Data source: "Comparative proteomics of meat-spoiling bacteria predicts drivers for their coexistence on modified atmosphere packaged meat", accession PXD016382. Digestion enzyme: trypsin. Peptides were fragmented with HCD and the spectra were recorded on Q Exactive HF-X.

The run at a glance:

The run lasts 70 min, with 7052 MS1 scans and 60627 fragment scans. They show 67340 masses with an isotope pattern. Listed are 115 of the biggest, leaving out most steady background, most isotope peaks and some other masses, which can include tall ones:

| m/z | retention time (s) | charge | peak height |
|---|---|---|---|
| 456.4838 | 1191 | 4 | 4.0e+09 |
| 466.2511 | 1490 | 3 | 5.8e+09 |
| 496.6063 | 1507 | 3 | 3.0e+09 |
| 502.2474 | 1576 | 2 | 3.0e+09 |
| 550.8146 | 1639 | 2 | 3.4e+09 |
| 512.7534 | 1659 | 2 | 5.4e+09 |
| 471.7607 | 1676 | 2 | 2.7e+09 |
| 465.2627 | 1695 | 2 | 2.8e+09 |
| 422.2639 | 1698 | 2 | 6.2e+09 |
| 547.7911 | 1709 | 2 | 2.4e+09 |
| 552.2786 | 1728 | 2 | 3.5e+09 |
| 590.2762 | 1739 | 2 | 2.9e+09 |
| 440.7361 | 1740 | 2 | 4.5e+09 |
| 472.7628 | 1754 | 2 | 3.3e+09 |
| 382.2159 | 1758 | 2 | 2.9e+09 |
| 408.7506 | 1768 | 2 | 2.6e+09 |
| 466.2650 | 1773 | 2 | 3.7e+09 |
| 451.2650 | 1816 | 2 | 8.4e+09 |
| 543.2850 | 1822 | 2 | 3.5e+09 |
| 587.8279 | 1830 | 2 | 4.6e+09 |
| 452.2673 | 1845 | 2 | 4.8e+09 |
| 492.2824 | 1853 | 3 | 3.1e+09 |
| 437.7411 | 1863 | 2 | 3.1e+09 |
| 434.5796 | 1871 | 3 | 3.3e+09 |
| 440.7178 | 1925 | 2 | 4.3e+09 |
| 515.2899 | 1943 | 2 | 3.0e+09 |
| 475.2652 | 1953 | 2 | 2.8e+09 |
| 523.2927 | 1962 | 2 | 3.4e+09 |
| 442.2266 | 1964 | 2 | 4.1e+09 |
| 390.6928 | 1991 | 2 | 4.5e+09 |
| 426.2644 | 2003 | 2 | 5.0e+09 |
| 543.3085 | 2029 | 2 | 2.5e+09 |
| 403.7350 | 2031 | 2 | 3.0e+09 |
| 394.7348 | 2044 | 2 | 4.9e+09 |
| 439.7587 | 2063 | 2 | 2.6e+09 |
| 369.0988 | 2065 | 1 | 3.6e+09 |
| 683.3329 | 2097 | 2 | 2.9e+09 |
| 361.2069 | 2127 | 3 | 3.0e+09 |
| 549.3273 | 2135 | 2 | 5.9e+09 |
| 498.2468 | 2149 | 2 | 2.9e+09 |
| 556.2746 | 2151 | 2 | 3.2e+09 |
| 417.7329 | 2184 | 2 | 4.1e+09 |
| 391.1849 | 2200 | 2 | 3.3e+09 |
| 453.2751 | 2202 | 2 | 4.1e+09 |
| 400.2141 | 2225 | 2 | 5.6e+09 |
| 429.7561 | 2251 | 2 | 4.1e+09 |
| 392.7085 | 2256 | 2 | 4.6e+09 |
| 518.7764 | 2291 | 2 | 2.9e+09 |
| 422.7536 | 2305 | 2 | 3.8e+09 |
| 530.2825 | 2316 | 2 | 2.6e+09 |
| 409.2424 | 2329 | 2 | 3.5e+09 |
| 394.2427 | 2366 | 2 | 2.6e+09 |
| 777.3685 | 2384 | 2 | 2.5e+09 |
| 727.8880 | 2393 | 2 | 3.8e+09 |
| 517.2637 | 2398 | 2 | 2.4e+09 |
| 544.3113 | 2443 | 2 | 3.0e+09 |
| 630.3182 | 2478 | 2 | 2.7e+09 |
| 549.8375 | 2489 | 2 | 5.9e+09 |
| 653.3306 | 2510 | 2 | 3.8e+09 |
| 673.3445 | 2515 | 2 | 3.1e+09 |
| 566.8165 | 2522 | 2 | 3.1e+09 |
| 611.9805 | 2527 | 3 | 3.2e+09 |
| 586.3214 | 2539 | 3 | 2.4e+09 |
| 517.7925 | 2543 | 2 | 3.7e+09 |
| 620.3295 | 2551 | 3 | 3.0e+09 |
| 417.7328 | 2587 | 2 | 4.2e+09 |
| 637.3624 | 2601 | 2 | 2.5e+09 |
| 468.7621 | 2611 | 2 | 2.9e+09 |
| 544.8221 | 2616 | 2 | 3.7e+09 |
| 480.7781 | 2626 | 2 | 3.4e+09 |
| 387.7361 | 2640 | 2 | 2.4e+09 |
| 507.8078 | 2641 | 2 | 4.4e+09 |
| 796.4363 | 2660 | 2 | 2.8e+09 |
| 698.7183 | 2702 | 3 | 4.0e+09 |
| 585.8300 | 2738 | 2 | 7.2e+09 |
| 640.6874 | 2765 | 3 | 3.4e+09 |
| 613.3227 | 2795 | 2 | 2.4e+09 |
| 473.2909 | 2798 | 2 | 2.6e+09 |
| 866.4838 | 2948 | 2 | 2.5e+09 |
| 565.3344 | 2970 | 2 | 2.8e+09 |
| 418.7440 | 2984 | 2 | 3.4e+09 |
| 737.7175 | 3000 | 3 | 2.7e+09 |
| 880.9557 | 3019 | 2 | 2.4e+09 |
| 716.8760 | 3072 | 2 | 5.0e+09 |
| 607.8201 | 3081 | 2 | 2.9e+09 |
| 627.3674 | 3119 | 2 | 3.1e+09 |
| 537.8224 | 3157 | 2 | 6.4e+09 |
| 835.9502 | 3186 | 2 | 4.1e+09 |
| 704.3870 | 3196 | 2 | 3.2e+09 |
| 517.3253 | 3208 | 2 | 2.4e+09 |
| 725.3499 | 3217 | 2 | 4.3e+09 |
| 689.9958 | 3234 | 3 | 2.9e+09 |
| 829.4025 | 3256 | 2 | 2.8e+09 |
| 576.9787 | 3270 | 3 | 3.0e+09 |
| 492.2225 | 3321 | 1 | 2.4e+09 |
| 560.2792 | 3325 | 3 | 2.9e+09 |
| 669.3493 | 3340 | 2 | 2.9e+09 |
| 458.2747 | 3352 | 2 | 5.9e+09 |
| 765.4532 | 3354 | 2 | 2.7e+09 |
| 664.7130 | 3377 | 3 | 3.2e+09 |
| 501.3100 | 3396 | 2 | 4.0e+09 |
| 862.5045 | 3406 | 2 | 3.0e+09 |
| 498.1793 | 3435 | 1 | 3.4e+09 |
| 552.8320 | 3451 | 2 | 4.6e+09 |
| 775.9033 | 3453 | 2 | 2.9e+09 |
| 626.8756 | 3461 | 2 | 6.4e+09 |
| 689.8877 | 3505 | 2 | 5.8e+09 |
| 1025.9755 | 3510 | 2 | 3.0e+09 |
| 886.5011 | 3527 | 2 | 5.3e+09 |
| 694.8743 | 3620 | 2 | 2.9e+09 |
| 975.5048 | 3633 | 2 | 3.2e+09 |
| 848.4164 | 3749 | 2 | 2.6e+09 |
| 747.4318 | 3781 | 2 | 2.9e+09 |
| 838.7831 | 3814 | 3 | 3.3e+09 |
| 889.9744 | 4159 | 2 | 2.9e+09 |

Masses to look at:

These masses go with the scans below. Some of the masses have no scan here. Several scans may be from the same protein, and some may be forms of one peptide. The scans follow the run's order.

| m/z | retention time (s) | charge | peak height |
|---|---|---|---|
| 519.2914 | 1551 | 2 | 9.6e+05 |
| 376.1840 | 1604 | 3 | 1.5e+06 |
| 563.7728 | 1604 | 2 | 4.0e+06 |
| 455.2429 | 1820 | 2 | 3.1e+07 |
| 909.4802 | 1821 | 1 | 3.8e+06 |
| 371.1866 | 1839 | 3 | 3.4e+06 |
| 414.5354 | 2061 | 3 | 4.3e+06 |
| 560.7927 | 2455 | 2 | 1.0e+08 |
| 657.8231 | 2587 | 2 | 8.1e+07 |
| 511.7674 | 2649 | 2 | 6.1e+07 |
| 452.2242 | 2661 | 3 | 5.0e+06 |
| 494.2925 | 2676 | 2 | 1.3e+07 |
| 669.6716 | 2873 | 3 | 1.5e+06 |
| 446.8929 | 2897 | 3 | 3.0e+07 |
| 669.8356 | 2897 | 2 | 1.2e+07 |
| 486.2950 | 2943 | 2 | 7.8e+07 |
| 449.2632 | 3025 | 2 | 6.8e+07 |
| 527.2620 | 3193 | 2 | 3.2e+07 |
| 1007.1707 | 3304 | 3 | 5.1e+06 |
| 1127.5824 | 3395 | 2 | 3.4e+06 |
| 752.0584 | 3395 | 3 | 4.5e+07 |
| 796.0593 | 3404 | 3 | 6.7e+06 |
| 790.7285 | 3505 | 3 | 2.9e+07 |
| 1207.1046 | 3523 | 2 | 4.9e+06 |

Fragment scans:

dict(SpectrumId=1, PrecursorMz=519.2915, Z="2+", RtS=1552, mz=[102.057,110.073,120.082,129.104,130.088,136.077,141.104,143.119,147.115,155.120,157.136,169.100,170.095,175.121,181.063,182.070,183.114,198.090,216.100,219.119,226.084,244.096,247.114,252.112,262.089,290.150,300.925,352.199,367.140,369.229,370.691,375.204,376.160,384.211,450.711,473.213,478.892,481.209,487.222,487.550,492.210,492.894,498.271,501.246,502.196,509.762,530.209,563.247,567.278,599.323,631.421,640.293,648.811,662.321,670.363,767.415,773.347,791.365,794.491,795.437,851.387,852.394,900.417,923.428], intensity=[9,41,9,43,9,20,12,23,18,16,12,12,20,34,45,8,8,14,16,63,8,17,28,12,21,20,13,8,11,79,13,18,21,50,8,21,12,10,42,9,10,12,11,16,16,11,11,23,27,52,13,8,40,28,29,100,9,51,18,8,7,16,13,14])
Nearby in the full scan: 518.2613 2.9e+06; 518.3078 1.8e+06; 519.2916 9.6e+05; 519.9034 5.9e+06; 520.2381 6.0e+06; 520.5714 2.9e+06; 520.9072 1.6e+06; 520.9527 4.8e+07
Match: NEYAATIKK (0.90)
From: Valine--tRNA ligase (valS, A0AB35FX62)
Identified fragments: immonium E (102.057), y(1)-NH3 (130.088), immonium Y (136.077), y(1) (147.115), a(2) (216.100), b(2)-H2O (226.084), b(2) (244.096), y(6) (631.421), y(7) (794.491)

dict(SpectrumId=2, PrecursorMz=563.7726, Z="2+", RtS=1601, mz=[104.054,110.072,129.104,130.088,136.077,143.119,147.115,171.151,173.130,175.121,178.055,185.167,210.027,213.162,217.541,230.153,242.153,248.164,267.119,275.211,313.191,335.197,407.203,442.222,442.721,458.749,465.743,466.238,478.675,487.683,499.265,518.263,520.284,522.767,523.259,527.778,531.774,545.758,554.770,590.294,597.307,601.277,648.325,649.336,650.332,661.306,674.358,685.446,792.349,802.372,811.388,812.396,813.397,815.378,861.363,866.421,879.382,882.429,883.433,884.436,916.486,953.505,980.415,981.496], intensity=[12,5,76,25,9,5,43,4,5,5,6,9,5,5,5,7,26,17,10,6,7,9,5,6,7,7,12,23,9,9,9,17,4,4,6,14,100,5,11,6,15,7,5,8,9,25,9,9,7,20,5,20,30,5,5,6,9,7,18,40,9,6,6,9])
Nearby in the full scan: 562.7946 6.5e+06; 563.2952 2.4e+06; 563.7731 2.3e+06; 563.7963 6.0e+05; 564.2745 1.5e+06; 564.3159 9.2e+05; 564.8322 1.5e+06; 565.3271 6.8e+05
Match: M[+15.9949]REIDMSTK (0.99)
From: Valine--tRNA ligase (valS, A0AB35FX62)
Identified fragments: immonium M (104.054), y(1)-H2O (129.104), y(1)-NH3 (130.088), y(1) (147.115), y(2)-H2O (230.153), y(2) (248.164), y(3) (335.197), y(4) (466.238), parent-CH4SO^2+ (531.774), parent-H2O^2+ (554.770), b(5)-CH4SO (597.307), b(5) (661.306), b(6) (792.349), b(7)-CH4SO (815.378), b(7)-H2O (861.363), b(7) (879.382)
Probably co-isolated: AGLAYEDEKK, charge 2, m/z 562.30; its peaks: b(3) (242.153), y(2) (275.211), b(4) (313.191), y(5) (648.325), y(6) (811.388), y(7) (882.429)

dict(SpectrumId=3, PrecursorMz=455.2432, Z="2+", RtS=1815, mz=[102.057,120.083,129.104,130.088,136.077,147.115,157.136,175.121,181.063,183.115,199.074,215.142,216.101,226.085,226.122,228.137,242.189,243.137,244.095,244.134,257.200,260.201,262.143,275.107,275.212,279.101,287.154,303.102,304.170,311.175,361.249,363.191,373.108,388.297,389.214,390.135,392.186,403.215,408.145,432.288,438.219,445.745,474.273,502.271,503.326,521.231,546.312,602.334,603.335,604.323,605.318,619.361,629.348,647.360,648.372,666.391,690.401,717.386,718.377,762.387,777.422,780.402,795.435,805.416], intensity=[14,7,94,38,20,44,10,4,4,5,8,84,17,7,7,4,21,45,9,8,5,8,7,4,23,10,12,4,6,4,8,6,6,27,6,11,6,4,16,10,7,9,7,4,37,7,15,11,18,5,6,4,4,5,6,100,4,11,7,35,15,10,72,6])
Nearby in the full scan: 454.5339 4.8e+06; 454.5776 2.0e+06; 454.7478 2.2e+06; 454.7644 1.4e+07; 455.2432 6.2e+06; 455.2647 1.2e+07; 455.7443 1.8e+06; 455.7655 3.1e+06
Compared with scan 1, this peptide measures about 128.10 Da lighter. The peaks in common include scan 1's b(2) and y(1). Moved by the same mass: that scan's y(6) to 503.326 (y(5) here), y(7) to 666.391 (y(6) here).
Match: NEYAATIK (0.99)
From: Valine--tRNA ligase (valS, A0AB35FX62)
Identified fragments: immonium E (102.057), y(1)-H2O (129.104), y(1)-NH3 (130.088), immonium Y (136.077), y(1) (147.115), a(2) (216.101), b(2)-H2O (226.085), internal AAT-H2O (226.122), y(2)-H2O (242.189), b(2) (244.095), internal AAT (244.134), y(2) (260.201), y(3) (361.249), y(7)-H2O^2+ (389.214), b(3)-NH3 (390.135), y(4) (432.288), y(5) (503.326), y(6) (666.391), y(7)-H2O (777.422), y(7) (795.435)

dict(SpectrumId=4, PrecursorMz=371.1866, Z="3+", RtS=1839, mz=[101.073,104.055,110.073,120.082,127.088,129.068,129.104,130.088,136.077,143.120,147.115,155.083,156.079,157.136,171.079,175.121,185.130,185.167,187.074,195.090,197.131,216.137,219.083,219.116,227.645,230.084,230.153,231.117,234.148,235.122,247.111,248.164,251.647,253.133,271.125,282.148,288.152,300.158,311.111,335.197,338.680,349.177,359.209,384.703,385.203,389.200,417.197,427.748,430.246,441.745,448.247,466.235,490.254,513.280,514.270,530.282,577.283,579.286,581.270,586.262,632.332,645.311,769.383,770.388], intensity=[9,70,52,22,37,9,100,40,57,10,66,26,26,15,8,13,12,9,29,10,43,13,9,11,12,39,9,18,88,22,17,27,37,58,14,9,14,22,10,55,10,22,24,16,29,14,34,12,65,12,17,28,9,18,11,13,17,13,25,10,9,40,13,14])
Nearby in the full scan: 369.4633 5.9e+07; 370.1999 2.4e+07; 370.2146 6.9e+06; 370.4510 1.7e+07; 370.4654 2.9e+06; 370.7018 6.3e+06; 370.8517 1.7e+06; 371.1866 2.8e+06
Match: MREIDMSTK as its M+1 isotope (0.99)
From: Valine--tRNA ligase (valS, A0AB35FX62)
Identified fragments: immonium M (104.055), y(1)-H2O (129.104), y(1)-NH3 (130.088), y(1) (147.115), y(2)-H2O (230.153), y(2) (248.164), b(2)-NH3 (271.125), b(2) (288.152), y(3) (335.197), a(3) (389.200), b(3) (417.197), y(4) (466.235), y(8)^2+ (490.254), internal REID (514.270), b(4) (530.282), y(5) (581.270), b(5) (645.311)

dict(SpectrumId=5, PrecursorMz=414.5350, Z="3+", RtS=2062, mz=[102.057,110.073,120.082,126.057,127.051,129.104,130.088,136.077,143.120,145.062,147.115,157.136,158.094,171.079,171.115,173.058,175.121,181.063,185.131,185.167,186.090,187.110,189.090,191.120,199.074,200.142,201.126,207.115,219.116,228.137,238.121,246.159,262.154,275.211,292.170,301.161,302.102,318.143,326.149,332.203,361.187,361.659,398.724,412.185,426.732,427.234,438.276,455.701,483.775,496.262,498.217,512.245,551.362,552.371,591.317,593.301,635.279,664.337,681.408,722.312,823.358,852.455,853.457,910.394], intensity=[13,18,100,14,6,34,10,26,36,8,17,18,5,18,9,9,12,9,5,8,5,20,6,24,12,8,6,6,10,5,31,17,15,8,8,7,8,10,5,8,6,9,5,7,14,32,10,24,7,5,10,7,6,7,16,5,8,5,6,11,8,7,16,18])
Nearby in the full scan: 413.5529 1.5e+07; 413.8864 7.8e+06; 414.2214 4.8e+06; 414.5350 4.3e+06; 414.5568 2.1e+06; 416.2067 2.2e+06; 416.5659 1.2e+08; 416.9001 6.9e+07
Match: unknown

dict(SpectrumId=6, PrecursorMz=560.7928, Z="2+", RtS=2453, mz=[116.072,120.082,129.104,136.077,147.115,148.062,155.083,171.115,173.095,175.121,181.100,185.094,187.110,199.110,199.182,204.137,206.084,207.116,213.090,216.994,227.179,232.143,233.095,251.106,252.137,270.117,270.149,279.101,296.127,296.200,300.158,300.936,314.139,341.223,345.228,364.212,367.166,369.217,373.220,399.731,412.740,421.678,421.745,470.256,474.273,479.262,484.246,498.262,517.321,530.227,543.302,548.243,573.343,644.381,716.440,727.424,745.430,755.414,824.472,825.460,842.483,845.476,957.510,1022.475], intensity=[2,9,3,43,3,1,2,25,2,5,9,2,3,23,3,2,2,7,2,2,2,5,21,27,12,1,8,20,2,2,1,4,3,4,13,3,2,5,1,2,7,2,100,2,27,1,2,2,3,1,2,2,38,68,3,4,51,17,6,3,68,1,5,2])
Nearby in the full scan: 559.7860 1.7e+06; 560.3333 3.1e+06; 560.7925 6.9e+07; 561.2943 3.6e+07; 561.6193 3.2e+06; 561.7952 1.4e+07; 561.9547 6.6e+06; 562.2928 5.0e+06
Match: YDPTAVELGR (0.99)
From: Valine--tRNA ligase (valS, A0AB35FX62)
Identified fragments: immonium Y (136.077), internal TA-H2O (155.083), internal AV (171.115), internal TA (173.095), y(1) (175.121), internal PT-H2O (181.100), internal DP-CO (185.094), internal PT (199.110), internal DP (213.090), y(2) (232.143), a(2) (251.106), internal PTA-H2O (252.137), internal PTA (270.149), b(2) (279.101), internal DPT-H2O (296.127), internal AVE (300.158), internal DPT (314.139), y(3) (345.228), y(7)-H2O^2+ (364.212), internal PTAV (369.217), y(7)^2+ (373.220), y(8)-H2O^2+ (412.740), y(8)^2+ (421.745), y(9)-H2O^2+ (470.256), y(4) (474.273), y(9)^2+ (479.262), internal PTAVE (498.262), b(5)-H2O (530.227), b(5) (548.243), y(5) (573.343), y(6) (644.381), y(7)-H2O (727.424), y(7) (745.430), y(8)-H2O (824.472), y(8)-NH3 (825.460), y(8) (842.483), y(9) (957.510)

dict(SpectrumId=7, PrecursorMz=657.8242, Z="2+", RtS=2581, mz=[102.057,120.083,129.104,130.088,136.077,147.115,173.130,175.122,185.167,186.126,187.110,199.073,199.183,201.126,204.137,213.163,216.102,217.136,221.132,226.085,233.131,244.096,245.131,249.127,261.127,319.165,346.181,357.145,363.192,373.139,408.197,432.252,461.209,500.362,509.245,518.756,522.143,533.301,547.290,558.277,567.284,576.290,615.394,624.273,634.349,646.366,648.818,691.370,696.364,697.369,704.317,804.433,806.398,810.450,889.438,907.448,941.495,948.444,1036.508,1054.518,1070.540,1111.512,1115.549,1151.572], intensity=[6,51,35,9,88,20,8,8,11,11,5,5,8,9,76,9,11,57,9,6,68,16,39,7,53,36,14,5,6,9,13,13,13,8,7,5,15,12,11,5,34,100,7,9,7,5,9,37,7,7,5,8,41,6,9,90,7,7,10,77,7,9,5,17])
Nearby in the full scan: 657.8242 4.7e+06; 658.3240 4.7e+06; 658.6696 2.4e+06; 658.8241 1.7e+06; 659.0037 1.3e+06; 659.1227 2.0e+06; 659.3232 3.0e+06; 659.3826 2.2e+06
Match: YPFTDGTTIDGK (0.99)
From: Valine--tRNA ligase (valS, A0AB35FX62)
Identified fragments: immonium F (120.083), y(1)-H2O (129.104), y(1)-NH3 (130.088), immonium Y (136.077), y(1) (147.115), y(2)-H2O (186.126), y(2)-NH3 (187.110), y(2) (204.137), internal PF-CO (217.136), internal FT-CO (221.132), a(2) (233.131), internal PF (245.131), internal FT (249.127), b(2) (261.127), y(3) (319.165), internal PFT (346.181), b(3) (408.197), y(4) (432.252), internal PFTD (461.209), b(4) (509.245), y(10)-H2O^2+ (518.756), y(5) (533.301), y(11)-H2O^2+ (567.284), y(11)^2+ (576.290), b(5) (624.273), y(6) (634.349), parent-H2O^2+ (648.818), y(7) (691.370), y(8) (806.398), y(9)-H2O (889.438), y(9) (907.448), y(10)-H2O (1036.508), y(10) (1054.518), b(10) (1111.512), y(11) (1151.572)

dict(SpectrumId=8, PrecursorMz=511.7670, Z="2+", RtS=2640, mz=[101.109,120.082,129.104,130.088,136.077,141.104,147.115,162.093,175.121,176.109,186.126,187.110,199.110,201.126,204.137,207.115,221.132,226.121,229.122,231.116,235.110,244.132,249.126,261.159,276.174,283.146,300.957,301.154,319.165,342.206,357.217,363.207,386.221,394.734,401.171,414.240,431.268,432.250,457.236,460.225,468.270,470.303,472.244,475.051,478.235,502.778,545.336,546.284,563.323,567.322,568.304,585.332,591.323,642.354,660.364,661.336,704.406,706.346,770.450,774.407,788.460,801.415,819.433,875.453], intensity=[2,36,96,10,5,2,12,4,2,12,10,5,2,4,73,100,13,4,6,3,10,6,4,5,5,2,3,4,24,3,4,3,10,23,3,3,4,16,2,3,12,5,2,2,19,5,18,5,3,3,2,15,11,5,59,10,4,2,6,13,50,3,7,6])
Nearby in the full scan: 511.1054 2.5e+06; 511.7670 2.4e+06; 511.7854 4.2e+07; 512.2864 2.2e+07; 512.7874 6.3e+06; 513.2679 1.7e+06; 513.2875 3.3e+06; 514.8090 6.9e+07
Match: FTLDDGLNK (0.99)
From: Valine--tRNA ligase (valS, A0AB35FX62)
Identified fragments: immonium K (101.109), immonium F (120.082), y(1)-H2O (129.104), y(1)-NH3 (130.088), y(1) (147.115), a(2) (221.132), b(2)-H2O (231.116), y(2)-NH3 (244.132), b(2) (249.126), y(2) (261.159), y(3)-NH3 (357.217), y(4)-NH3 (414.240), y(4) (431.268), y(7) (774.407), y(8) (875.453)
Probably co-isolated: SFKDILDGK, charge 2, m/z 511.79; its peaks: y(2) (204.137), b(2) (235.110), y(3) (319.165), b(3) (363.207), y(4) (432.250), b(4) (478.235), y(5) (545.336), b(5) (591.323), y(6) (660.364), b(6) (704.406), y(7) (788.460), b(7) (819.433)

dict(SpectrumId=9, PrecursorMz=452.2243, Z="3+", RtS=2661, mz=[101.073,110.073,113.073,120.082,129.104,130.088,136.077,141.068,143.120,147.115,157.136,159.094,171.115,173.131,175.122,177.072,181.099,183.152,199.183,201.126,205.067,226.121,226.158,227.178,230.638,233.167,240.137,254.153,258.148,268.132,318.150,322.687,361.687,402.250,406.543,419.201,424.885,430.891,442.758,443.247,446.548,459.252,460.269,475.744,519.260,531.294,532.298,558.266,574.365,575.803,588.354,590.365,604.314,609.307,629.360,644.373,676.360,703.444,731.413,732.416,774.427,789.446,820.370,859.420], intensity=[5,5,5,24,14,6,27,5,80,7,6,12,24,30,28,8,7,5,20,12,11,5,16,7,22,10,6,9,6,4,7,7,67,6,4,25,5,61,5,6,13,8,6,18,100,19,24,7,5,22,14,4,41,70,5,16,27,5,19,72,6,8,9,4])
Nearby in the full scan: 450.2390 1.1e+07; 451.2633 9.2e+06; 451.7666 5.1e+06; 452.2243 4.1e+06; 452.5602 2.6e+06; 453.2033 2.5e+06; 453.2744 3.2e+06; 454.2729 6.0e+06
Match: M[+15.9949]GLSLDFDRER (0.99)
From: Valine--tRNA ligase (valS, A0AB35FX62)
Identified fragments: immonium F (120.082), b(2)-CH4SO (141.068), y(1) (175.122), a(2) (177.072), b(2) (205.067), y(3)^2+ (230.638), internal GLS-H2O (240.137), b(3)-CH4SO (254.153), internal GLS (258.148), b(3) (318.150), y(5)^2+ (361.687), y(6)^2+ (419.201), parent-CH4SO^3+ (430.891), parent-NH3^3+ (446.548), y(3) (460.269), y(7)^2+ (475.744), y(8)^2+ (519.260), y(4)-NH3 (558.266), y(9)^2+ (575.803), y(10)^2+ (604.314), y(6)-NH3 (820.370)

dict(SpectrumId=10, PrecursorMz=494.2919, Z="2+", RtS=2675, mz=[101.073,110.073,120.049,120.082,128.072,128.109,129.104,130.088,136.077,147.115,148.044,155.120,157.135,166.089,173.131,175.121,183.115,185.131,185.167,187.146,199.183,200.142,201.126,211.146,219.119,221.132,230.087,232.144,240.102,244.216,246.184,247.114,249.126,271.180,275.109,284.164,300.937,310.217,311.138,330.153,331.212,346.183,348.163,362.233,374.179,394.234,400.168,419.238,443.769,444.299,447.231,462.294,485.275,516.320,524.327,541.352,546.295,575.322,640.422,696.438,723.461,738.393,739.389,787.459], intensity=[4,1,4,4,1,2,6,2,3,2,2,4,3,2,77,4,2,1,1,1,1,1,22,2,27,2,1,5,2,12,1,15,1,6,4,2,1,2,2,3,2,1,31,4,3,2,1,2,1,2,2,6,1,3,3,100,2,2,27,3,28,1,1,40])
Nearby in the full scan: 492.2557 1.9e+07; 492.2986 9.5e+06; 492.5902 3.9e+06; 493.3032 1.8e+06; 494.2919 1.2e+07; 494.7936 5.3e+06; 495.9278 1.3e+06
Match: TVM[+15.9949]VPLVGR (0.99)
From: Valine--tRNA ligase (valS, A0AB35FX62)
Identified fragments: a(2) (173.131), y(1) (175.121), b(2)-H2O (183.115), b(2) (201.126), internal PL (211.146), internal VM[+15.9949]-CO (219.119), y(2) (232.144), internal VM[+15.9949] (247.114), y(5)^2+ (271.180), b(3)-CH4SO (284.164), internal VPL (310.217), b(3)-H2O (330.153), y(3) (331.212), internal VM[+15.9949]V (346.183), b(3) (348.163), y(7)-CH4SO^2+ (362.233), y(7)^2+ (394.234), a(4) (419.238), y(8)^2+ (443.769), y(4) (444.299), b(4) (447.231), parent-CH4SO^2+ (462.294), y(5)-NH3 (524.327), y(5) (541.352), y(6) (640.422), y(7)-CH4SO (723.461), y(7) (787.459)

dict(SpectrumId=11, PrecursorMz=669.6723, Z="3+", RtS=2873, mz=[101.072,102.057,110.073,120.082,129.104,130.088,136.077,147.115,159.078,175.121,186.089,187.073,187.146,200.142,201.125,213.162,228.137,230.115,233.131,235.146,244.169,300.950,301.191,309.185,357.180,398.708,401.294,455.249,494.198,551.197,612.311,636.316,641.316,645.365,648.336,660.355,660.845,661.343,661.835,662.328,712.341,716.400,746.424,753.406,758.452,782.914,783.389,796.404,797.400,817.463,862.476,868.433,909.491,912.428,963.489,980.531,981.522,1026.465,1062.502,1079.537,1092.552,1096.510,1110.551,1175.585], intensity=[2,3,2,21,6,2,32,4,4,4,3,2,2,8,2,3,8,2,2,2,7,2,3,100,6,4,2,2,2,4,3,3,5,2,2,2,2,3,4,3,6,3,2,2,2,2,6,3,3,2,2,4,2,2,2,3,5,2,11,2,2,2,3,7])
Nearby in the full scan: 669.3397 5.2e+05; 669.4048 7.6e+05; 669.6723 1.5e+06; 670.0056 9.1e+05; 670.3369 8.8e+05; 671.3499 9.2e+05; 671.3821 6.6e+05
Match: YPVVHAELANEAAEM[+15.9949]AFK as its M+1 isotope (0.90)
From: a variant or close relative of Valine--tRNA ligase (valS, A0AB35FX62)
Identified fragments: immonium E (102.057), immonium H (110.073), immonium F (120.082), y(1)-H2O (129.104), y(1)-NH3 (130.088), immonium Y (136.077), y(1) (147.115), a(2) (233.131), b(7)^2+ (398.708), b(8)^2+ (455.249), b(11)^2+ (612.311), y(6) (712.341), y(7) (783.389), b(7) (796.404), b(7) M+1 (797.400), b(8) (909.491), y(8) (912.428), b(9) (980.531), y(9) (1026.465)

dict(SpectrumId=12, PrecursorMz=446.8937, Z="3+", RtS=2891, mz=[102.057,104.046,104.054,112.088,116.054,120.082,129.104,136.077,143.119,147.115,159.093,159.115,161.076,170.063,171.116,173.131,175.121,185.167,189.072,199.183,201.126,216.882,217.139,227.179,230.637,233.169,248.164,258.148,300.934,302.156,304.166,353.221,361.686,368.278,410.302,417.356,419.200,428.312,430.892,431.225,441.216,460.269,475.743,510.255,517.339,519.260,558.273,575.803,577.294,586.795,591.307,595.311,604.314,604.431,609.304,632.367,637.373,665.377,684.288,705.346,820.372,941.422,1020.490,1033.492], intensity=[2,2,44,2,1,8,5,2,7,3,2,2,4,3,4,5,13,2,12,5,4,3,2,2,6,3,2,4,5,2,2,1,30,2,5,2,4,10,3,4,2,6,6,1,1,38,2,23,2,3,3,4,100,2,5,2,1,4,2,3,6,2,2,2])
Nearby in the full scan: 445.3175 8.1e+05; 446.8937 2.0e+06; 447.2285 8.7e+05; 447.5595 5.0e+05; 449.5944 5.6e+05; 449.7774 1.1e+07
Relative to scan 9, the neutral mass is about 15.99 Da lighter. Shared peaks include that scan's y(3), y(3)^2+, y(5)^2+, y(6)^2+, y(7)^2+, y(8)^2+, y(9)^2+ and y(10)^2+. Shifted by that mass: that scan's b(2) to 189.072, b(3) to 302.156.
Match: MGLSLDFDRER (0.99)
From: Valine--tRNA ligase (valS, A0AB35FX62)
Identified fragments: immonium E (102.057), immonium M (104.054), immonium R-NH3 (112.088), immonium F (120.082), internal GL-CO (143.119), a(2) (161.076), internal GL (171.116), internal LS-CO (173.131), y(1) (175.121), b(2) (189.072), internal LS (201.126), y(3)^2+ (230.637), internal GLS (258.148), b(3) (302.156), y(2) (304.166), y(5)^2+ (361.686), y(6)^2+ (419.200), parent-NH3^3+ (441.216), y(3) (460.269), y(7)^2+ (475.743), y(8)-H2O^2+ (510.255), y(8)^2+ (519.260), y(4)-NH3 (558.273), y(9)^2+ (575.803), y(10)-H2O^2+ (595.311), y(10)^2+ (604.314), y(5)-NH3 (705.346), y(6)-NH3 (820.372), y(8)-NH3 (1020.490)

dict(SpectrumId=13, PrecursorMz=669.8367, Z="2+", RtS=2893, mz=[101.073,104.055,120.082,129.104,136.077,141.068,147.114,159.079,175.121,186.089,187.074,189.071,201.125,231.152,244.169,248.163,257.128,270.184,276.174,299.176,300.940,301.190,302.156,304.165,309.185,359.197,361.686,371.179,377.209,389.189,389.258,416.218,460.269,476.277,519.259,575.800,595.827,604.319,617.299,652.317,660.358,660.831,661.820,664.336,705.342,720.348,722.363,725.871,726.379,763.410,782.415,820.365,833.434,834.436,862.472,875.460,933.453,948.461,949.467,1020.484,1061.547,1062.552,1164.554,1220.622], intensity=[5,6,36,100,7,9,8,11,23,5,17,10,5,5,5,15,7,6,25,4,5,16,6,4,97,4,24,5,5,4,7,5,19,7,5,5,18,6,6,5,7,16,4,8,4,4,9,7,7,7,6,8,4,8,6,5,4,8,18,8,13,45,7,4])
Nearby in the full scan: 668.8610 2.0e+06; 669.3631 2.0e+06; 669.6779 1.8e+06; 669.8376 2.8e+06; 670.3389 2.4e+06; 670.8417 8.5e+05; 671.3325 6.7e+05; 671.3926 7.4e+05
Same neutral mass as scan 12, in a different charge state and at about the same time. The peaks in common include scan 12's b(3), y(1), y(2), y(3), y(5)^2+, y(8)^2+, y(9)^2+ and y(10)^2+.
Match: MGLSLDFDRER (0.99)
From: Valine--tRNA ligase (valS, A0AB35FX62)
Identified fragments: immonium M (104.055), immonium F (120.082), y(1) (175.121), b(2) (189.071), b(3) (302.156), y(2) (304.165), y(5)^2+ (361.686), b(4)-H2O (371.179), b(4) (389.189), y(3) (460.269), y(8)^2+ (519.259), y(9)^2+ (575.800), y(10)^2+ (604.319), b(6) (617.299), parent-H2O^2+ (660.831), y(5)-NH3 (705.342), y(5) (722.363), y(6)-NH3 (820.365), y(7)-NH3 (933.453), y(8)-NH3 (1020.484), b(10) (1164.554)
Probably co-isolated: FKLDLEDVETK, charge 2, m/z 668.86; its peaks: y(1) (147.114), y(2) (248.163), b(2) (276.174), y(3) (377.209), b(3) (389.258), y(4) (476.277), y(6) (720.348), y(7) (833.434), y(8) (948.461), y(9) (1061.547)

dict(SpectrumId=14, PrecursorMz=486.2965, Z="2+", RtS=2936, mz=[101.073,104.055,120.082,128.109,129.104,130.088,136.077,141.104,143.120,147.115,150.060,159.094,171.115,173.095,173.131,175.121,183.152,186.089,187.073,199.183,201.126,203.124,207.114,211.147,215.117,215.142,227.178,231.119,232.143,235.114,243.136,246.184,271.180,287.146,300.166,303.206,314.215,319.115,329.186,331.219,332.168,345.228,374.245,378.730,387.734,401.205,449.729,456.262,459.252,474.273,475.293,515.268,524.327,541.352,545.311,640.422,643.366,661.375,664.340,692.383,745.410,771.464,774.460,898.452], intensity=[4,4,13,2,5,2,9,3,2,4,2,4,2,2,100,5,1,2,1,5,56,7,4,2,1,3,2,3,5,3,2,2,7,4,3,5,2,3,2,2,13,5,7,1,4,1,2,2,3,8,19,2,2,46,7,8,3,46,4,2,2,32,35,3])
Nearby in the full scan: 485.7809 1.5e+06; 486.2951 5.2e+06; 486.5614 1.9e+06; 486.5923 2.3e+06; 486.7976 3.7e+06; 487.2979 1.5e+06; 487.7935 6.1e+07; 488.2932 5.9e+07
Against scan 10, this peptide measures about 15.99 Da lighter. Shared peaks include that scan's b(2), y(1), y(2), y(5), y(5)^2+ and y(6). Shifted by that mass: scan 10's b(3) to 332.168, y(7) to 771.464.
Match: TVMVPLVGR (0.99)
From: Valine--tRNA ligase (valS, A0AB35FX62)
Identified fragments: immonium M (104.055), a(2) (173.131), y(1) (175.121), internal PL-CO (183.152), b(2) (201.126), internal VM-CO (203.124), internal PL (211.147), y(2)-NH3 (215.117), internal VM (231.119), y(2) (232.143), y(5)^2+ (271.180), b(3) (332.168), y(5)-NH3 (524.327), y(5) (541.352), y(6) (640.422), y(7) (771.464)

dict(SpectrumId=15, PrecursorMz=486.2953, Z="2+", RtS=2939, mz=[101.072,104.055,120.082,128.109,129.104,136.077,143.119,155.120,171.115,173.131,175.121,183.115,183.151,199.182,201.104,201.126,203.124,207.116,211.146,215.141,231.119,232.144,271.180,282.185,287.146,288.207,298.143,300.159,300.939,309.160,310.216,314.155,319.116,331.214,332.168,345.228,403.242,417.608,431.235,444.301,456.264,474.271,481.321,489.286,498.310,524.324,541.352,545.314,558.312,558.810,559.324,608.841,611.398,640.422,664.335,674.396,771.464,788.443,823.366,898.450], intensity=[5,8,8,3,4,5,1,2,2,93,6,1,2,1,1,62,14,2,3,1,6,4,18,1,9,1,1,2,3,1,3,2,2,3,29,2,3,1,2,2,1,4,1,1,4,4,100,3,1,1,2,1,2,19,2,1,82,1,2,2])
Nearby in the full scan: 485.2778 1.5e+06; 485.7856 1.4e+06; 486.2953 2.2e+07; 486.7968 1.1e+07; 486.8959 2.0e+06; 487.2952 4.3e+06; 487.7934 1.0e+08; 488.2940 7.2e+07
Same precursor as scan 14 and at about the same time. Recurring here: that scan's b(2), b(3), y(1), y(2), y(5), y(5)^2+, y(6) and y(7).
Match: TVMVPLVGR (0.99)
From: Valine--tRNA ligase (valS, A0AB35FX62)
Identified fragments: immonium M (104.055), a(2) (173.131), y(1) (175.121), b(2)-H2O (183.115), internal PL-CO (183.151), b(2) (201.126), internal VM-CO (203.124), internal PL (211.146), internal VM (231.119), y(2) (232.144), y(5)^2+ (271.180), internal VPL (310.216), b(3)-H2O (314.155), y(3) (331.214), b(3) (332.168), a(4) (403.242), b(4) (431.235), y(4) (444.301), y(5)-NH3 (524.324), y(5) (541.352), y(6) (640.422), y(7) (771.464)

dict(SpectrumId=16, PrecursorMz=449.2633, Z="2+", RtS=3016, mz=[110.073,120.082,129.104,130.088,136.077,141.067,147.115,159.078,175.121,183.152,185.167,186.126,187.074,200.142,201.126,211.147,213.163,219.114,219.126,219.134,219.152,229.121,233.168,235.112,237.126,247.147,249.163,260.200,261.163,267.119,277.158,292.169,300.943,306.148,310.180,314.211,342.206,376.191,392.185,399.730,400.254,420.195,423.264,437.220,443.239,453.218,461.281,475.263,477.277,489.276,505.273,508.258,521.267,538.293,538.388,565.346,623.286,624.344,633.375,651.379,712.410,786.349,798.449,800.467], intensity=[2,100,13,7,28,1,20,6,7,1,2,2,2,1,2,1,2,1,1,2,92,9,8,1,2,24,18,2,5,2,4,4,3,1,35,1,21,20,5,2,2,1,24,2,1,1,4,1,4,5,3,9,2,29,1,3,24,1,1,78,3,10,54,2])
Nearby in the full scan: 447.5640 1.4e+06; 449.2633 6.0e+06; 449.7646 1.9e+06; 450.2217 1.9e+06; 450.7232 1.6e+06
Match: VFIDLYK (0.99)
From: Valine--tRNA ligase (valS, A0AB35FX62)
Identified fragments: immonium F (120.082), y(1)-H2O (129.104), y(1)-NH3 (130.088), immonium Y (136.077), y(1) (147.115), internal ID-CO (201.126), a(2) (219.152), internal ID (229.121), internal FI-CO (233.168), b(2) (247.147), internal LY-CO (249.163), internal FI (261.163), internal LY (277.158), y(2)-H2O (292.169), y(2) (310.180), internal IDL (342.206), internal FID (376.191), internal DLY (392.185), y(6)^2+ (399.730), y(3) (423.264), b(4) (475.263), internal FIDL (489.276), internal IDLY (505.273), y(4)-NH3 (521.267), y(4) (538.293), y(5) (651.379), y(6) (798.449)

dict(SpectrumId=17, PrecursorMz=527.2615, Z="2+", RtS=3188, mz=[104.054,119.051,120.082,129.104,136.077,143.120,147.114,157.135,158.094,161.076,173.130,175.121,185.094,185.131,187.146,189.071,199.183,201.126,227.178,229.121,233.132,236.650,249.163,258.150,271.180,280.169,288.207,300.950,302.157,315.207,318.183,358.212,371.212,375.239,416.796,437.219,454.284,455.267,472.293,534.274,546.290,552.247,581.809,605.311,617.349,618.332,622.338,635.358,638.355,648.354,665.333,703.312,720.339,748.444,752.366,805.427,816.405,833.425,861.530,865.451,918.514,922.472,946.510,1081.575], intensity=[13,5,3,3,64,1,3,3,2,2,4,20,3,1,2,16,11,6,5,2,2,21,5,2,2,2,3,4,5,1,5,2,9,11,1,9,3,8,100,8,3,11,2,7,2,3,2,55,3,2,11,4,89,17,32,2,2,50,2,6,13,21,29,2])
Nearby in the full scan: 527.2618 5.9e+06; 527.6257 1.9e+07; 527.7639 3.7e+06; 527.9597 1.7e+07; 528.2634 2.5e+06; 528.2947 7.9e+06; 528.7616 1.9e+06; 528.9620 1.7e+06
Compared with scan 13, the neutral mass is about 285.15 Da lighter. Recurring here: scan 13's b(2), b(3) and y(1). Shifted by that mass: scan 13's y(5) to 437.219 (y(3) here).
Match: MGLSLDFDR (0.99)
From: Valine--tRNA ligase (valS, A0AB35FX62)
Identified fragments: immonium M (104.054), immonium F (120.082), y(1)-NH3 (158.094), a(2) (161.076), y(1) (175.121), b(2) (189.071), internal GLS (258.150), b(3) (302.157), y(3) (437.219), y(4) (552.247), y(5) (665.333), y(6) (752.366), y(7) (865.451), y(8) (922.472)
Probably co-isolated: RVDYADLLYPSIR, charge 3, m/z 527.63; its peaks: y(2) (288.207), y(3) (375.239), y(4) (472.293), b(4) (534.274), b(5) (605.311), y(5) (635.358), b(6) (720.339), y(6) (748.444), b(7) (833.425), y(7) (861.530), b(8) (946.510)

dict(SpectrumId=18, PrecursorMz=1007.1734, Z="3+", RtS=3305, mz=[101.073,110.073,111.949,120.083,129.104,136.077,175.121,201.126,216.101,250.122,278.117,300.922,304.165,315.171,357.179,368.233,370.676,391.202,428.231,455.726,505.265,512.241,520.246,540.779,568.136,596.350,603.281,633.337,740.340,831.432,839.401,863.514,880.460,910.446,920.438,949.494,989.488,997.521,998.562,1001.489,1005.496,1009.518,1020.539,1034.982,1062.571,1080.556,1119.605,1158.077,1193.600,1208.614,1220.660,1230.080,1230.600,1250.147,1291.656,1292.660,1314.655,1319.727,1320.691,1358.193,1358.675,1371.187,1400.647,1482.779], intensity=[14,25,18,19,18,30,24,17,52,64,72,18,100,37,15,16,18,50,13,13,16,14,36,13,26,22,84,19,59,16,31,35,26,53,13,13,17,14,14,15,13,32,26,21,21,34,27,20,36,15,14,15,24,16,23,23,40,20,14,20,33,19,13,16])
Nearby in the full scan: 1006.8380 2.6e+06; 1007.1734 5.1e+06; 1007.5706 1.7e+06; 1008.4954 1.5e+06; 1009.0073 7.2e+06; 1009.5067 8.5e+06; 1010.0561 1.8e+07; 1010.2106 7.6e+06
Match: NYIEIATTRPETMFGDVAVAVHPSDER as its M+1 isotope (0.99)
From: Valine--tRNA ligase (valS, A0AB35FX62)
Identified fragments: immonium H (110.073), immonium F (120.083), immonium Y (136.077), y(1) (175.121), a(2) (250.122), b(2) (278.117), y(2) (304.165), y(6)^2+ (370.676), b(3) (391.202), y(8)^2+ (455.726), y(9)^2+ (505.265), b(4) (520.246), y(10)^2+ (540.779), y(5) (603.281), b(5) (633.337), y(6) (740.340), y(8) (910.446), b(16)^2+ (920.438), b(18)^2+ (1005.496), y(9) (1009.518), b(9) (1062.571), y(10) (1080.556), y(21)^2+ (1158.077), y(22)^2+ (1193.600), b(22)^2+ (1208.614), b(24)-H2O^2+ (1291.656), y(24)^2+ (1314.655), y(25)^2+ (1371.187)

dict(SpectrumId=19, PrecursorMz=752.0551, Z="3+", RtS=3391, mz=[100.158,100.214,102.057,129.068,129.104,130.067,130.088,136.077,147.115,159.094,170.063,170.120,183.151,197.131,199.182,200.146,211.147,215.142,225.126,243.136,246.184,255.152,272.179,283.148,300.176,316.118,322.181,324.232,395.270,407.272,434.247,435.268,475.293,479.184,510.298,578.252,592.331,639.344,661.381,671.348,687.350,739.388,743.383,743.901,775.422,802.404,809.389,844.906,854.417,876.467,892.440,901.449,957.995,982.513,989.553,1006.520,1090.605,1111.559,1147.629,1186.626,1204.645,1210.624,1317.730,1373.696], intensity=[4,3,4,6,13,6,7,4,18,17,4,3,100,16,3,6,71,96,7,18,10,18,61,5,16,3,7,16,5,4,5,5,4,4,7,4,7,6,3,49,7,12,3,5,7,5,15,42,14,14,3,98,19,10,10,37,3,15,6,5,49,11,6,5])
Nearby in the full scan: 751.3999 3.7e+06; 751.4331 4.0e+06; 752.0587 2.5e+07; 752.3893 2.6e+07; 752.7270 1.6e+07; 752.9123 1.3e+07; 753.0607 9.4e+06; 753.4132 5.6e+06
Match: EIPIIADEYVEKDFGTGMVK (0.99)
From: Valine--tRNA ligase (valS, A0AB35FX62)
Identified fragments: a(1) (102.057), y(1)-H2O (129.104), y(1)-NH3 (130.088), immonium Y (136.077), y(1) (147.115), internal IP-CO (183.151), internal IP (211.147), a(2) (215.142), b(2)-H2O (225.126), b(2) (243.136), y(2) (246.184), internal ADE (316.118), b(3)-H2O (322.181), internal IPI (324.232), internal PIIA (395.270), y(4) (434.247), b(4)-H2O (435.268), internal ADEY (479.184), internal PIIAD (510.298), internal PIIADE (639.344), y(18)^3+ (671.348), y(12)^2+ (687.350), y(7) (739.388), y(14)^2+ (809.389), y(15)^2+ (844.906), y(8) (854.417), y(16)-H2O^2+ (892.440), y(16)^2+ (901.449), y(17)^2+ (957.995), y(9) (982.513), y(18)^2+ (1006.520), y(10) (1111.559), y(11) (1210.624), y(12) (1373.696)
Probably co-isolated: WLGGTLTNWNTIK, charge 2, m/z 752.41; its peaks: b(2) (300.176), y(4) (475.293), y(6) (775.422), y(7) (876.467), y(8) (989.553), y(9) (1090.605), y(10) (1147.629), y(11) (1204.645), y(12) (1317.730)

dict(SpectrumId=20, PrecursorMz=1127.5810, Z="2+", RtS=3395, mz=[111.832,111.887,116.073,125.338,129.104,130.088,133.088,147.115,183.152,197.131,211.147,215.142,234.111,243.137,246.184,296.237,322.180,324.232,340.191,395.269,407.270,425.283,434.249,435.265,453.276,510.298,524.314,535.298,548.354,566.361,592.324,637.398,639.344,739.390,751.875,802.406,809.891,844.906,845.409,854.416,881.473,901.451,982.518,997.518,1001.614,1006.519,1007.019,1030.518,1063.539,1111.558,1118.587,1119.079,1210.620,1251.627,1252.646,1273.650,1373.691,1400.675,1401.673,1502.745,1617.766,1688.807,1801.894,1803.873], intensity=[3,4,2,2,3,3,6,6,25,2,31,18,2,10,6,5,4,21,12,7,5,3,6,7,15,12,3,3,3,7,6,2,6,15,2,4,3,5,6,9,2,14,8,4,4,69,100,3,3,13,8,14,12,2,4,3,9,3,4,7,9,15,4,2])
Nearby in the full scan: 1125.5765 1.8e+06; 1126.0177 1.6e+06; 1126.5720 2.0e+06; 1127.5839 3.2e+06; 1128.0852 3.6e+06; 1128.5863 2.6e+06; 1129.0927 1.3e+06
The same neutral mass as scan 19, in a different charge state and at about the same time. Recurring here: scan 19's y(8), y(9), y(10), y(11), y(12), y(15)^2+, y(16)^2+ and y(18)^2+.
Match: EIPIIADEYVEKDFGTGMVK (0.99)
From: Valine--tRNA ligase (valS, A0AB35FX62)
Identified fragments: y(1)-H2O (129.104), y(1)-NH3 (130.088), y(1) (147.115), internal IP-CO (183.152), internal IP (211.147), a(2) (215.142), b(2) (243.137), y(2) (246.184), b(3)-H2O (322.180), internal IPI (324.232), b(3) (340.191), internal PIIA (395.269), a(4) (425.283), y(4) (434.249), b(4)-H2O (435.265), b(4) (453.276), internal PIIAD (510.298), y(5) (535.298), b(5)-H2O (548.354), b(5) (566.361), y(6) (592.324), b(6) (637.398), internal PIIADE (639.344), y(7) (739.390), y(13)^2+ (751.875), y(15)^2+ (844.906), y(15)^2+ M+1 (845.409), y(8) (854.416), b(8) (881.473), y(16)^2+ (901.451), y(9) (982.518), y(18)-H2O^2+ (997.518), y(18)^2+ (1006.519), y(18)^2+ M+1 (1007.019), y(10) (1111.558), parent-H2O^2+ (1118.587), parent-NH3^2+ (1119.079), y(11) (1210.620), y(12) (1373.691), y(13) (1502.745), y(14) (1617.766), y(15) (1688.807), y(16) (1801.894)

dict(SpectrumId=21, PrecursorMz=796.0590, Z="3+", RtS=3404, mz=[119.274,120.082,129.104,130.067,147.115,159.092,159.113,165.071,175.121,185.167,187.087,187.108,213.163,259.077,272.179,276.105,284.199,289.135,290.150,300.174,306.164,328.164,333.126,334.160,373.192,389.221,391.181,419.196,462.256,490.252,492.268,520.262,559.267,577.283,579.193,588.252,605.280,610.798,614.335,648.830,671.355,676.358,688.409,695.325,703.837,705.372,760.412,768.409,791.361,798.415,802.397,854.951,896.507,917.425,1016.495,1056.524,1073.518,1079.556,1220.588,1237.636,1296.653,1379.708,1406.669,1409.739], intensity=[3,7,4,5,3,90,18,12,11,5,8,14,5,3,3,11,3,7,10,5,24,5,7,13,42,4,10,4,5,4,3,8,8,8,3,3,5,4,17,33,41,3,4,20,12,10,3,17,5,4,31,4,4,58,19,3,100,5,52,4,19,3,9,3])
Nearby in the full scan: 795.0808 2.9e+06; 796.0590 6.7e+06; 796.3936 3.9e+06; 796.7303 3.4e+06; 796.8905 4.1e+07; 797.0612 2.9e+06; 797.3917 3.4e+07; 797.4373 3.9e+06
Match: M[+15.9949]QGMDVLWLPGMDHAGIATQAK (0.90)
From: Valine--tRNA ligase (valS, A0AB35FX62)
Identified fragments: y(1)-H2O (129.104), y(1) (147.115), immonium W (159.092), b(2)-NH3 (259.077), b(2) (276.105), b(3) (333.126), b(5) (579.193), y(13)^2+ (648.830), y(7) (688.409), y(14)^2+ (705.372), y(15)^2+ (798.415), y(16)^2+ (854.951), y(9) (896.507), y(13) (1296.653), y(14) (1409.739)
Probably co-isolated: SVWFGVDMGPQVDR, charge 2, m/z 796.88; its peaks: y(1) (175.121), y(2) (290.150), b(3) (373.192), y(3) (389.221), b(4) (520.262), b(5) (577.283), y(5) (614.335), y(6) (671.355), b(6) (676.358), y(7) (802.397), y(8) (917.425), y(9) (1016.495), y(10) (1073.518), y(11) (1220.588), y(12) (1406.669)

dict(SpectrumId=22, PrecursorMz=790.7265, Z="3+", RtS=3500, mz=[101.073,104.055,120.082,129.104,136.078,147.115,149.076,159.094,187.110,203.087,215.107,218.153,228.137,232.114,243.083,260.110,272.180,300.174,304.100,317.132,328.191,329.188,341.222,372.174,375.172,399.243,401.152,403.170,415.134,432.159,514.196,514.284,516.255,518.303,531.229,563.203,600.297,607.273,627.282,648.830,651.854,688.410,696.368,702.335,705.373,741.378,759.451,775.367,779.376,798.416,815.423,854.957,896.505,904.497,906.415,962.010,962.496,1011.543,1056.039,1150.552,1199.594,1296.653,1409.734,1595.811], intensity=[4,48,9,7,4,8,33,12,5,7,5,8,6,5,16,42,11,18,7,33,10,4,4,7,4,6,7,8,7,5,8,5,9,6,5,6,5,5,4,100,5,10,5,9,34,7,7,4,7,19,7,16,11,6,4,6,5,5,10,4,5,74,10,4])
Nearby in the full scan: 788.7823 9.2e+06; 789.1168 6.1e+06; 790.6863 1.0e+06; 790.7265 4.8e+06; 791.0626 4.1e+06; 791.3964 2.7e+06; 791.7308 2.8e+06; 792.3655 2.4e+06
Against scan 21, this peptide measures about 16.00 Da lighter. Recurring here: that scan's y(7), y(9), y(13), y(13)^2+, y(14), y(14)^2+, y(15)^2+ and y(16)^2+. Moved by the same mass: that scan's b(2) to 260.110, b(3) to 317.132, b(5) to 563.203.
Match: MQGMDVLWLPGMDHAGIATQAK (0.99)
From: Valine--tRNA ligase (valS, A0AB35FX62)
Identified fragments: immonium Q (101.073), immonium M (104.055), y(1)-H2O (129.104), y(1) (147.115), immonium W (159.094), internal DV-CO (187.110), internal DV (215.107), y(2) (218.153), a(2) (232.114), b(2)-NH3 (243.083), b(2) (260.110), internal LW-CO (272.180), internal LW (300.174), internal GMD (304.100), b(3) (317.132), internal DVL (328.191), y(3)-NH3 (329.188), internal VLW (399.243), internal PGMD (401.152), internal GMDV (403.170), internal QGMD (432.159), y(5) (518.303), b(5) (563.203), y(12)^2+ (600.297), y(13)^2+ (648.830), y(7) (688.410), y(14)-H2O^2+ (696.368), y(14)^2+ (705.373), y(8) (759.451), b(7) (775.367), y(15)^2+ (798.416), y(16)^2+ (854.957), y(9) (896.505), y(17)^2+ (904.497), y(18)^2+ (962.010), y(10) (1011.543), y(20)^2+ (1056.039), y(12) (1199.594), y(13) (1296.653), y(14) (1409.734), y(15) (1595.811)

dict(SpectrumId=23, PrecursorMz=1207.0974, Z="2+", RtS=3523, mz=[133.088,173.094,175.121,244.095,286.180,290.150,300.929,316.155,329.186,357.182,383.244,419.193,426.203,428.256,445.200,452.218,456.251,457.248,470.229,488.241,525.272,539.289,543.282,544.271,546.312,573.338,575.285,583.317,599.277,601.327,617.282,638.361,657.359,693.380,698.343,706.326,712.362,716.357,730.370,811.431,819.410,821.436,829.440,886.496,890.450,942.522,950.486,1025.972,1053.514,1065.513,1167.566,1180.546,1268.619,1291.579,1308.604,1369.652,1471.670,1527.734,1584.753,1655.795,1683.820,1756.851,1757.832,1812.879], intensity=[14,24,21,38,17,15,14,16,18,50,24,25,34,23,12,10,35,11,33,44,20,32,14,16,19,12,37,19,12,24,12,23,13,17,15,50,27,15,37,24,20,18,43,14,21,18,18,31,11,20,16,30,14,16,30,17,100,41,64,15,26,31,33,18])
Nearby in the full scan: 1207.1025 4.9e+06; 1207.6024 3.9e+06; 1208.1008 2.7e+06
Match: TALSDIEVIYQDDEGAFYHVK (0.99)
From: Valine--tRNA ligase (valS, A0AB35FX62)
Identified fragments: b(2) (173.094), internal QD (244.095), b(3) (286.180), internal LSD (316.155), y(3) (383.244), internal SDIE (445.200), b(5)-H2O (470.229), b(5) (488.241), y(4) (546.312), b(6)-H2O (583.317), b(6) (601.327), y(5) (693.380), b(7)-H2O (712.362), b(7) (730.370), b(8)-H2O (811.431), y(7) (821.436), b(8) (829.440), b(9) (942.522), y(8) (950.486), y(9) (1065.513), y(10) (1180.546), y(11)-NH3 (1291.579), y(11) (1308.604), y(12) (1471.670), y(13) (1584.753), y(14) (1683.820), y(15) (1812.879)

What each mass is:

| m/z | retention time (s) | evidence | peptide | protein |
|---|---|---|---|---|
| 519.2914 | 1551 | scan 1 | NEYAATIKK | valS |
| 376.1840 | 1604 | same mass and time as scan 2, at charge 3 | M[+15.9949]REIDMSTK | valS |
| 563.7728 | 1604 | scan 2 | M[+15.9949]REIDMSTK | valS |
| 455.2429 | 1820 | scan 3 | NEYAATIK | valS |
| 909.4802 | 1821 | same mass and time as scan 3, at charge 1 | NEYAATIK | valS |
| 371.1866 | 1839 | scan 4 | MREIDMSTK as its M+1 isotope | valS |
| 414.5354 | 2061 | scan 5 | not assigned | - |
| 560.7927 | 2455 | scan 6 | YDPTAVELGR | valS |
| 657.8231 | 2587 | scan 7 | YPFTDGTTIDGK | valS |
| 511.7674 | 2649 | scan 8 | FTLDDGLNK | valS |
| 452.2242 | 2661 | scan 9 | M[+15.9949]GLSLDFDRER | valS |
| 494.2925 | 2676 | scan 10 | TVM[+15.9949]VPLVGR | valS |
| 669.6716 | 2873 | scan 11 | YPVVHAELANEAAEM[+15.9949]AFK as its M+1 isotope | a variant or close relative of valS |
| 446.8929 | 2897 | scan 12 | MGLSLDFDRER | valS |
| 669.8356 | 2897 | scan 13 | MGLSLDFDRER | valS |
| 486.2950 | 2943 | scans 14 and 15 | TVMVPLVGR | valS |
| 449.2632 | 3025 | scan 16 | VFIDLYK | valS |
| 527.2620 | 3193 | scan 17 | MGLSLDFDR | valS |
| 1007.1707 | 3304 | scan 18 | NYIEIATTRPETMFGDVAVAVHPSDER as its M+1 isotope | valS |
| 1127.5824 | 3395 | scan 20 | EIPIIADEYVEKDFGTGMVK | valS |
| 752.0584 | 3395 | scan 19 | EIPIIADEYVEKDFGTGMVK | valS |
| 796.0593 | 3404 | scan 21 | M[+15.9949]QGMDVLWLPGMDHAGIATQAK | valS |
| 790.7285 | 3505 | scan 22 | MQGMDVLWLPGMDHAGIATQAK | valS |
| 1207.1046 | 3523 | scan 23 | TALSDIEVIYQDDEGAFYHVK | valS |

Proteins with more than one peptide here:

- Scans 1, 2, 3, 4, 6, 7, 8, 9, 10, 11, 12, 13, 14, 15, 16, 17, 18, 19, 20, 21, 22 and 23: 15 peptides of Valine--tRNA ligase (valS, A0AB35FX62) or of its close relatives.